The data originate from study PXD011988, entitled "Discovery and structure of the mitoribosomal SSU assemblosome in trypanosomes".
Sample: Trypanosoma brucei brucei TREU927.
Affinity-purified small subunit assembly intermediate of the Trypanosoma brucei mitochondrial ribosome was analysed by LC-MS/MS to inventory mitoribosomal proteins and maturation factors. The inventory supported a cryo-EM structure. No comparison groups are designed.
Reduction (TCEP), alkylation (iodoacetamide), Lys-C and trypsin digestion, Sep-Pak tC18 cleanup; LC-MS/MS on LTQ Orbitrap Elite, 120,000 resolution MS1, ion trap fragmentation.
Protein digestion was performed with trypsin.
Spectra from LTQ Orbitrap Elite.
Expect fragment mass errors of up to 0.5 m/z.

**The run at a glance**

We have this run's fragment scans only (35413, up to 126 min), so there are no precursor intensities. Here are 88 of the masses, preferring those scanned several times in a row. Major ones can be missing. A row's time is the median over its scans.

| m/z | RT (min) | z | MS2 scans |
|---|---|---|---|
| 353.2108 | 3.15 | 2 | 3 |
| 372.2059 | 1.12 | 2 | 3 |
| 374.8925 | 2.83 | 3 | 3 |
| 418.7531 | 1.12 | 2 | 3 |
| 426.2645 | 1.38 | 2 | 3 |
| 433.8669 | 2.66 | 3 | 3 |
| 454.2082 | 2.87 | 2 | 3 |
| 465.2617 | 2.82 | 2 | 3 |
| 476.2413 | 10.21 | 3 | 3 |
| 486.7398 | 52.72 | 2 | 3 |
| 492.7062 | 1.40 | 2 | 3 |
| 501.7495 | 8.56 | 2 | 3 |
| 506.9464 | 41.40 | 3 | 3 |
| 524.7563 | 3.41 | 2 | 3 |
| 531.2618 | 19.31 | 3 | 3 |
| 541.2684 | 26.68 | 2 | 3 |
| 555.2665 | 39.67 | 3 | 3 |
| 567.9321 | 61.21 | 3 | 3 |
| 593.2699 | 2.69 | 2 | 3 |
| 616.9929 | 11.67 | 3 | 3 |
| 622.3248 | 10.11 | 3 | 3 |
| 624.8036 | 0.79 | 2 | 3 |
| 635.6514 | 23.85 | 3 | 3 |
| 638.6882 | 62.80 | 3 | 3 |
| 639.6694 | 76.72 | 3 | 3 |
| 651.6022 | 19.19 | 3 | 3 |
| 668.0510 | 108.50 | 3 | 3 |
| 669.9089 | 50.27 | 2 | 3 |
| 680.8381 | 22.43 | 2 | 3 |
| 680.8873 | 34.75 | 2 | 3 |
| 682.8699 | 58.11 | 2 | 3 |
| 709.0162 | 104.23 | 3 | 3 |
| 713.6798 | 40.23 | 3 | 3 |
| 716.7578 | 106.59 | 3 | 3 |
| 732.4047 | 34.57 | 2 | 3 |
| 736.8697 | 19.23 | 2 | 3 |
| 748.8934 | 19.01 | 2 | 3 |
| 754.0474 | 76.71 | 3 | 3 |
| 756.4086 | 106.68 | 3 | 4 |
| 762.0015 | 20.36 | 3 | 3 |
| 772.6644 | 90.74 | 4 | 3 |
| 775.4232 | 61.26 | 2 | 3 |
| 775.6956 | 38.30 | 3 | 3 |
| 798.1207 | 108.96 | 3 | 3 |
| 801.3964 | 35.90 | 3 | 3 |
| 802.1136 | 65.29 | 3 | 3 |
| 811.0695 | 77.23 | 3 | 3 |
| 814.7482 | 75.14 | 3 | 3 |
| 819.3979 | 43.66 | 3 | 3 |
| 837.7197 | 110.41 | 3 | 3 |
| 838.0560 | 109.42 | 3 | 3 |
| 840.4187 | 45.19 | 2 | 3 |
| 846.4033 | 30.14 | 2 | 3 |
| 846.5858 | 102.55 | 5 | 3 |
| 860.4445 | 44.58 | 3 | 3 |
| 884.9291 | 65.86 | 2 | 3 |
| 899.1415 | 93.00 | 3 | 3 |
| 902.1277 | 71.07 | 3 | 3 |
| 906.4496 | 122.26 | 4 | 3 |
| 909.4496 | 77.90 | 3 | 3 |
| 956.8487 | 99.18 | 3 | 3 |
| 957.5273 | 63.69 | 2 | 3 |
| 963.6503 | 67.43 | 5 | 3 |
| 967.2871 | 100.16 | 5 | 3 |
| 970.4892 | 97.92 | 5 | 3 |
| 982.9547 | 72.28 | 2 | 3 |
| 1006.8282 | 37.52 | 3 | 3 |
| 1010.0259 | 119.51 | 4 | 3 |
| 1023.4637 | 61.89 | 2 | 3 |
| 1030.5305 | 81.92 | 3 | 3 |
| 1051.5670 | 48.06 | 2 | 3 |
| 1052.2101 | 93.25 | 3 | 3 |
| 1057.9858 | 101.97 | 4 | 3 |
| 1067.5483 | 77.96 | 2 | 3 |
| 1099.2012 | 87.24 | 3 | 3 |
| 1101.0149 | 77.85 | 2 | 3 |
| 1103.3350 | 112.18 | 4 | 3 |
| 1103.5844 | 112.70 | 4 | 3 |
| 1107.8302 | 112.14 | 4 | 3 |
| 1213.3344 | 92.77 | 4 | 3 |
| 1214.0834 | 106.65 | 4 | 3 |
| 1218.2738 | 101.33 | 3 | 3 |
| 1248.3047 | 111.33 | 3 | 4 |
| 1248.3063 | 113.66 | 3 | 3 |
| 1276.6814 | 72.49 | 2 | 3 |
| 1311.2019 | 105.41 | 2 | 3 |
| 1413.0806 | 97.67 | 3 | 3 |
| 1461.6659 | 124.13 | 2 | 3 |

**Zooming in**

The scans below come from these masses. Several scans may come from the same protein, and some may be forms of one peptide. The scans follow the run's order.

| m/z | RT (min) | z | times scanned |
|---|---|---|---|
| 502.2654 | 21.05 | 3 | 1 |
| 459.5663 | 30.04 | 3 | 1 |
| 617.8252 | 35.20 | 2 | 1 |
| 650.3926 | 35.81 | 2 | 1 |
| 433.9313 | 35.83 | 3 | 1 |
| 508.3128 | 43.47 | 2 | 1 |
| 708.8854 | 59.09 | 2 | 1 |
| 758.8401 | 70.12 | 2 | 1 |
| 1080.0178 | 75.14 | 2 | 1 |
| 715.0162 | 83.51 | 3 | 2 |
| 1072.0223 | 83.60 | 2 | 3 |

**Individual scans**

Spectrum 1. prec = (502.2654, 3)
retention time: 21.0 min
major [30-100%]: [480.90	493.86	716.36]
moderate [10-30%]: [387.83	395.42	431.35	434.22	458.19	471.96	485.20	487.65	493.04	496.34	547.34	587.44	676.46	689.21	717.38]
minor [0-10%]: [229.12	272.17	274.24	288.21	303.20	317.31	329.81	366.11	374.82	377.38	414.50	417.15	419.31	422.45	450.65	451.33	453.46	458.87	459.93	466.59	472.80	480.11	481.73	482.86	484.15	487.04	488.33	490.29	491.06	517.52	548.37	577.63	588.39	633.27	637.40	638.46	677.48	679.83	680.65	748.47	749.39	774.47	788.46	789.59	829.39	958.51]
Peptide: RLSDDELELMRK
Certainty: 99%
Ions assigned: y2 at 303.20 | y6²⁺ at 395.42 | y3 at 434.22 | y7²⁺ at 459.93 | parent-H2O³⁺ at 496.34 | y8²⁺ at 517.52 | y4 at 547.34 | y4+i at 548.37 | y5 at 676.46 | y5+i at 677.48 | b11²⁺ at 679.83 | b6 at 716.36 | b6+i at 717.38 | b7 at 829.39 | b8 at 958.51

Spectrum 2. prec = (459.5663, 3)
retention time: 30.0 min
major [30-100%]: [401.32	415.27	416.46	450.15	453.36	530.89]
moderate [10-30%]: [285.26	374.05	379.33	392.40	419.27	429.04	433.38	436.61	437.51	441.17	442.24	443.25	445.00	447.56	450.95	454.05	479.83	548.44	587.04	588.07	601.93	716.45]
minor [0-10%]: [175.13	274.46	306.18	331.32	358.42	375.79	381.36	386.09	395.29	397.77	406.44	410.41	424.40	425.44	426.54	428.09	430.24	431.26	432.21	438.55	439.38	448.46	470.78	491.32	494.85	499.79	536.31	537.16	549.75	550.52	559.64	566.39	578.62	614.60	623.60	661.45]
Relative to scan 1, the neutral mass is about 128.10 Da lighter. The peaks in common include that scan's b6. Shifted by that mass, divided by the ion's charge: scan 1's y2 to 175.13 (y1 here), y3 to 306.18 (y2 here), y4 to 419.27 (y3 here), y5 to 548.44 (y4 here), y6²⁺ to 331.32 (y5²⁺ here).
Peptide: RLSDDELELMR
Certainty: 99%
Ions assigned: y1 at 175.13 | b5-H2O²⁺ at 285.26 | y2 at 306.18 | y5²⁺ at 331.32 | y3-H2O at 401.32 | b7²⁺ at 415.27 | y3 at 419.27 | y7²⁺ at 453.36 | b8²⁺ at 479.83 | b9²⁺ at 536.31 | y4 at 548.44 | b10²⁺ or y10-H2O²⁺ at 601.93 | y5 at 661.45 | b6 at 716.45

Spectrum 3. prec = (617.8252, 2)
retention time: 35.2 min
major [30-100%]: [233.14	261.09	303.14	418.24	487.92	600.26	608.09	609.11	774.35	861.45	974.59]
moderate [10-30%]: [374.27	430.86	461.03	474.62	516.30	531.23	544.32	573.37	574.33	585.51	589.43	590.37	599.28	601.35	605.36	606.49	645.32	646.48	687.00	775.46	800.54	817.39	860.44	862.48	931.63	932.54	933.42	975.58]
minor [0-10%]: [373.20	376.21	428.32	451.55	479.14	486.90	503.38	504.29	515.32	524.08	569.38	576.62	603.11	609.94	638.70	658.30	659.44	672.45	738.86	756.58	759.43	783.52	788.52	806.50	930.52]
Peptide: FLLSENIDQR
Certainty: 99%
Ions assigned: a2 at 233.14 | b2 at 261.09 | y2 at 303.14 | b3 at 374.27 | y3 at 418.24 | y8²⁺ at 487.92 | y4 at 531.23 | y9²⁺ at 544.32 | b5 at 590.37 | y5 at 645.32 | y5+i at 646.48 | y6 at 774.35 | y6+i at 775.46 | b7 at 817.39 | y7 at 861.45 | y7+i at 862.48 | b8 at 932.54 | b8+i at 933.42 | y8 at 974.59 | y8+i at 975.58

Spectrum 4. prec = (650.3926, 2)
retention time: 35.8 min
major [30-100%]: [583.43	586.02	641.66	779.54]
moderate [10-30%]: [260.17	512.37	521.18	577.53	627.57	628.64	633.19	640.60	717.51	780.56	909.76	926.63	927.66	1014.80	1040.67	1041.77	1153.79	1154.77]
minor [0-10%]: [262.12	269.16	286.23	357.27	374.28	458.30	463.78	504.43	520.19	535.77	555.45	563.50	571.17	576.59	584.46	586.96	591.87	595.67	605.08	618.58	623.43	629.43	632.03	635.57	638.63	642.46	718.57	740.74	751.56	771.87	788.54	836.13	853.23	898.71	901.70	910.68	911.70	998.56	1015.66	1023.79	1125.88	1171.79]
Peptide: ERIIAPVFNLK
Certainty: 99%
Ions assigned: y2 at 260.17 | b2-NH3 at 269.16 | b2 at 286.23 | y3-NH3 at 357.27 | y3 at 374.28 | y4-NH3 at 504.43 | b4 at 512.37 | a5 at 555.45 | b5 at 583.43 | b5+i at 584.46 | y10²⁺ at 586.02 | parent-H2O²⁺ at 641.66 | y6 at 717.51 | y6+i at 718.57 | a7 at 751.56 | b7 at 779.54 | b7+i at 780.56 | y7 at 788.54 | a8 at 898.71 | y8 at 901.70 | b8 at 926.63 | b8+i at 927.66 | y9 at 1014.80 | y9+i at 1015.66 | b9 at 1040.67 | b9+i at 1041.77 | b10 or y10-NH3 at 1153.79

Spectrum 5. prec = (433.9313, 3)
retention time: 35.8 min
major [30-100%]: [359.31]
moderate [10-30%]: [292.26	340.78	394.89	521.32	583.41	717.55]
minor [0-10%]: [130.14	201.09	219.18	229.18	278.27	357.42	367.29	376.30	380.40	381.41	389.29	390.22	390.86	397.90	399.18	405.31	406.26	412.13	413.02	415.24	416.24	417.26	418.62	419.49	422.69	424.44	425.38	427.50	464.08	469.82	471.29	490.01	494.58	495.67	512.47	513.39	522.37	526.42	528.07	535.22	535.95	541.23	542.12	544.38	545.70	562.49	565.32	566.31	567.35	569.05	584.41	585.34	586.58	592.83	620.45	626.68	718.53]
Same neutral mass as scan 4, at another charge and at about the same time. The peaks in common include scan 4's b4, b5 and y6.
Peptide: ERIIAPVFNLK
Certainty: 99%
Ions assigned: b5²⁺ at 292.26 | b6²⁺ at 340.78 | y6²⁺ at 359.31 | b7²⁺ at 390.22 | y7²⁺ at 394.89 | b4 at 512.47 | y4 at 521.32 | y4+i at 522.37 | b5 at 583.41 | b5+i at 584.41 | y5 at 620.45 | y6 at 717.55 | y6+i at 718.53

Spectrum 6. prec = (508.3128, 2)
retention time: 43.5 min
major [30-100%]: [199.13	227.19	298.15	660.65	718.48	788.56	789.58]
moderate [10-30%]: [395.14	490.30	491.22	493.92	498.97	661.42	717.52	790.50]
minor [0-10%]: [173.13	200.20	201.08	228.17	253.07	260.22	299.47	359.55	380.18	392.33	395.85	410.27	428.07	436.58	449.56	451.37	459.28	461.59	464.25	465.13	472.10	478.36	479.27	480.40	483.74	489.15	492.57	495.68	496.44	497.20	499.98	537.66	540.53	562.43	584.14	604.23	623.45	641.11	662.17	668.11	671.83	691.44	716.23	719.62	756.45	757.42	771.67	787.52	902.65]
Peptide: IIAPVFN(deam)LK
Certainty: 95%
Ions assigned: a2 at 199.13 | b2 at 227.19 | y2 at 260.22 | b3 at 298.15 | b4 at 395.14 | y5-NH3 at 604.23 | b6-H2O at 623.45 | y6 at 718.48 | y6+i at 719.62 | b7 at 756.45 | b7+i at 757.42 | y7 at 789.58 | y7+i at 790.50 | y8 at 902.65

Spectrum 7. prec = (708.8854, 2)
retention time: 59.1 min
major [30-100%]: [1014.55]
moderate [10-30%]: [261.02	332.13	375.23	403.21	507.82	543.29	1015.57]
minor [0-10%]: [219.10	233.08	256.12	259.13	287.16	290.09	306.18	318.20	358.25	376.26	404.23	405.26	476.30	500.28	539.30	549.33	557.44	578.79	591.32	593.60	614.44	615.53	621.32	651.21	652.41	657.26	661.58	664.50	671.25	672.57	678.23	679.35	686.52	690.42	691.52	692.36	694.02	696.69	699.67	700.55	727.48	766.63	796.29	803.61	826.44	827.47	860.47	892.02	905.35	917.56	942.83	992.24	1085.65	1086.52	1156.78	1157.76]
Peptide: LFAAPGGLVDAVMR
Certainty: 99%
Ions assigned: a2 at 233.08 | b2 at 261.02 | b3 at 332.13 | a4 at 375.23 | b4 at 403.21 | b4+i at 404.23 | y10²⁺ at 507.82 | y11²⁺ at 543.29 | y12²⁺ at 578.79 | y5 at 591.32 | y6 at 690.42 | b8 at 727.48 | y7 at 803.61 | b9 at 826.44 | b9+i at 827.47 | y8 at 860.47 | y9 at 917.56 | y10 at 1014.55 | y10+i at 1015.57 | y11 at 1085.65 | y11+i at 1086.52 | y12 at 1156.78 | y12+i at 1157.76

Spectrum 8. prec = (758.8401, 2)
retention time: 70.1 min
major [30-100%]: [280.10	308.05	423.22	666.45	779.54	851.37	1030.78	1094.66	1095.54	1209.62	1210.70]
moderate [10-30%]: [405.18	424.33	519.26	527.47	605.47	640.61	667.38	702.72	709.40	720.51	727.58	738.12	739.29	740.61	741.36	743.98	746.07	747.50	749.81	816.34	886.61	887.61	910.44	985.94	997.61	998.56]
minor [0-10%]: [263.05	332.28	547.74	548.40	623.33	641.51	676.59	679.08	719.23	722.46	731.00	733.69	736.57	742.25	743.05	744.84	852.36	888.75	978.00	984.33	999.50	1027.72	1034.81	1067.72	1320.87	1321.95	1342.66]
Peptide: C(cam)FDPSMIFC(cam)AIR
Certainty: 99%
Ions assigned: a2 at 280.10 | b2 at 308.05 | b3-H2O at 405.18 | b3 at 423.22 | b3+i at 424.33 | y4 at 519.26 | y9²⁺ at 547.74 | y10²⁺ at 605.47 | y5 at 666.45 | y5+i at 667.38 | y11²⁺ at 679.08 | b6 at 738.12 | b6+i at 739.29 | parent-H2O²⁺ at 749.81 | y6 at 779.54 | b7 at 851.37 | b7+i at 852.36 | y7 at 910.44 | y8 at 997.61 | b8 at 998.56 | b8+i at 999.50 | y9 at 1094.66 | y9+i at 1095.54 | y10 at 1209.62 | y10+i at 1210.70 | b11 at 1342.66

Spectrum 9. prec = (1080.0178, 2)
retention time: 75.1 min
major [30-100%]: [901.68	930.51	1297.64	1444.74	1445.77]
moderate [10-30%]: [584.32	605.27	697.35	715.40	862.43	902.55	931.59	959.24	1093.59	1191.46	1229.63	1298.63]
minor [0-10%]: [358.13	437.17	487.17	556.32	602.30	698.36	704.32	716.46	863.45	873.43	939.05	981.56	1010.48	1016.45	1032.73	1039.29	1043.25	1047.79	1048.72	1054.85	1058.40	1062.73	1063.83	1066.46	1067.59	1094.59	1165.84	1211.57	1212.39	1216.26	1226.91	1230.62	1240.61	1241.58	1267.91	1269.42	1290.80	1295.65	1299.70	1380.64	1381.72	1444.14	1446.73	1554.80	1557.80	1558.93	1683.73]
Peptide: ELDPFIFGM(ox)YPEVEELSK
Certainty: 99%
Ions assigned: b3 at 358.13 | b4-H2O at 437.17 | b5-H2O at 584.32 | b5 at 602.30 | y5 at 605.27 | b6-H2O at 697.35 | y6 at 704.32 | b6 at 715.40 | b6+i at 716.46 | b7 at 862.43 | b7+i at 863.45 | y15²⁺ at 901.68 | y8 at 930.51 | y8+i at 931.59 | y16²⁺ at 959.24 | b9 at 1066.46 | b9+i at 1067.59 | y9 at 1093.59 | y9+i at 1094.59 | b10-H2O at 1211.57 | b10 at 1229.63 | b10+i at 1230.62 | y10 at 1240.61 | y10+i at 1241.58 | y11 at 1297.64 | y11+i at 1298.63 | y12 at 1444.74 | y12+i at 1445.77 | b13 at 1554.80 | y13 at 1557.80 | y13+i at 1558.93 | b14 at 1683.73

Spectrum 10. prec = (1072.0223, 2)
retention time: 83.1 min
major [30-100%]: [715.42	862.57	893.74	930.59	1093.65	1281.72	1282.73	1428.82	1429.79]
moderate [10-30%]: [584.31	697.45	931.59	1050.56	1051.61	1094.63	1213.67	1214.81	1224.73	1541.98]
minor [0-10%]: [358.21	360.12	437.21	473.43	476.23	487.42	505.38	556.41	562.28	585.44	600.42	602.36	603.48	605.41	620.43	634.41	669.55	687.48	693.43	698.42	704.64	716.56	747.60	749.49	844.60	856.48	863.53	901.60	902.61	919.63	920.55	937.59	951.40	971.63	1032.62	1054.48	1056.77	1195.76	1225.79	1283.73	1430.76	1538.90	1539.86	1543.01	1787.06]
Relative to scan 9, this peptide measures about 15.99 Da lighter. Shared peaks include scan 9's b3, b5, b6, b7, y5, y6, y8 and y9. Shifted by that mass: that scan's b9 to 1050.56, b10 to 1213.67, b13 to 1538.90, y10 to 1224.73, y11 to 1281.72.
Peptide: ELDPFIFGMYPEVEELSK
Certainty: 99%
Ions assigned: b3 at 358.21 | b4-H2O at 437.21 | y4 at 476.23 | b5-H2O at 584.31 | b5-H2O+i at 585.44 | b5 at 602.36 | b5+i at 603.48 | y5 at 605.41 | b6-H2O at 697.45 | y6 at 704.64 | b6 at 715.42 | b6+i at 716.56 | b7-H2O at 844.60 | b7 at 862.57 | b7+i at 863.53 | y15²⁺ at 893.74 | b8-H2O at 901.60 | b8-H2O+i at 902.61 | b8 at 919.63 | b8+i at 920.55 | y8 at 930.59 | y8+i at 931.59 | y16²⁺ at 951.40 | b9-H2O at 1032.62 | b9 at 1050.56 | b9+i at 1051.61 | y9 at 1093.65 | y9+i at 1094.63 | b10-H2O at 1195.76 | b10 at 1213.67 | b10+i at 1214.81 | y10 at 1224.73 | y10+i at 1225.79 | y11 at 1281.72 | y11+i at 1282.73 | y12 at 1428.82 | y12+i at 1429.79 | b13 at 1538.90 | b13+i at 1539.86 | y13 at 1541.98 | y13+i at 1543.01

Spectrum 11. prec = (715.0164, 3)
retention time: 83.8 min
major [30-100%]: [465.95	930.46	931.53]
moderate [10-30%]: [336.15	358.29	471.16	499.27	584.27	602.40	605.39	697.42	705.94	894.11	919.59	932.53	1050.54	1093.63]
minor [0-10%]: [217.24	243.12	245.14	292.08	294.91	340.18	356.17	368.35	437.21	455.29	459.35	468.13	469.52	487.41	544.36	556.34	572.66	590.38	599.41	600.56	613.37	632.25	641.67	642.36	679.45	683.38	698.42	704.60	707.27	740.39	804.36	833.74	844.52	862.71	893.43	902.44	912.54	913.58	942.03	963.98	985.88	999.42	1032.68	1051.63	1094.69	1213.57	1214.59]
Same neutral mass as scan 10, in a different charge state. The peaks in common include scan 10's b8, b9, b10, y5, y6, y8, y9 and y15²⁺.
Peptide: ELDPFIFGMYPEVEELSK
Certainty: 99%
Ions assigned: y2-NH3 at 217.24 | b2 at 243.12 | b3-H2O at 340.18 | b3 at 358.29 | b4-H2O at 437.21 | b4 at 455.29 | y4-NH3 at 459.35 | y8²⁺ at 465.95 | b5-H2O at 584.27 | b5 at 602.40 | y5 at 605.39 | b6-H2O at 697.42 | b6-H2O+i at 698.42 | y6 at 704.60 | y12-H2O²⁺ at 705.94 | b7-H2O at 844.52 | y15²⁺ at 893.43 | y8-H2O at 912.54 | b8 at 919.59 | y8 at 930.46 | y8+i at 931.53 | y16-H2O²⁺ at 942.03 | b9 at 1050.54 | b9+i at 1051.63 | y9 at 1093.63 | y9+i at 1094.69 | b10 at 1213.57

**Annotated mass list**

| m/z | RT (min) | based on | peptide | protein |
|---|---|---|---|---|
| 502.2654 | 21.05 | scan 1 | RLSDDELELMRK | Uncharacterized protein (Q38AP2) |
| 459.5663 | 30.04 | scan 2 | RLSDDELELMR | Uncharacterized protein (Q38AP2) |
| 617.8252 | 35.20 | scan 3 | FLLSENIDQR | Uncharacterized protein (Q38AP2) |
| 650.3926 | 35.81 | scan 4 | ERIIAPVFNLK | Large ribosomal subunit protein uL4m (Q385G8) |
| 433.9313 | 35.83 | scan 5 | ERIIAPVFNLK | Large ribosomal subunit protein uL4m (Q385G8) |
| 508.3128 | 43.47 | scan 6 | IIAPVFN(deam)LK | Large ribosomal subunit protein uL4m (Q385G8) |
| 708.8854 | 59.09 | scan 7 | LFAAPGGLVDAVMR | Uncharacterized protein (Q38AP2) |
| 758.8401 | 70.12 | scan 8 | C(cam)FDPSMIFC(cam)AIR | Uncharacterized protein (Q38AP2) |
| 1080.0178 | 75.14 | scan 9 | ELDPFIFGM(ox)YPEVEELSK | Large ribosomal subunit protein uL4m (Q385G8) |
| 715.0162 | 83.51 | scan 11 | ELDPFIFGMYPEVEELSK | Large ribosomal subunit protein uL4m (Q385G8) |
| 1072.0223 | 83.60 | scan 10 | ELDPFIFGMYPEVEELSK | Large ribosomal subunit protein uL4m (Q385G8) |

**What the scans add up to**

- Scans 1, 2, 3, 7 and 8: 5 peptides of Uncharacterized protein (Tb10.6k15.3480, Q38AP2). These scans cover residues 123-132, 158-169, 220-231 and 287-300 of its 318 residues.
- Scans 4, 5, 6, 9, 10 and 11: 3 peptides of Large ribosomal subunit protein uL4m (Tb11.02.3810, Q385G8). These scans cover residues 3-13 and 21-38 of its 351 residues.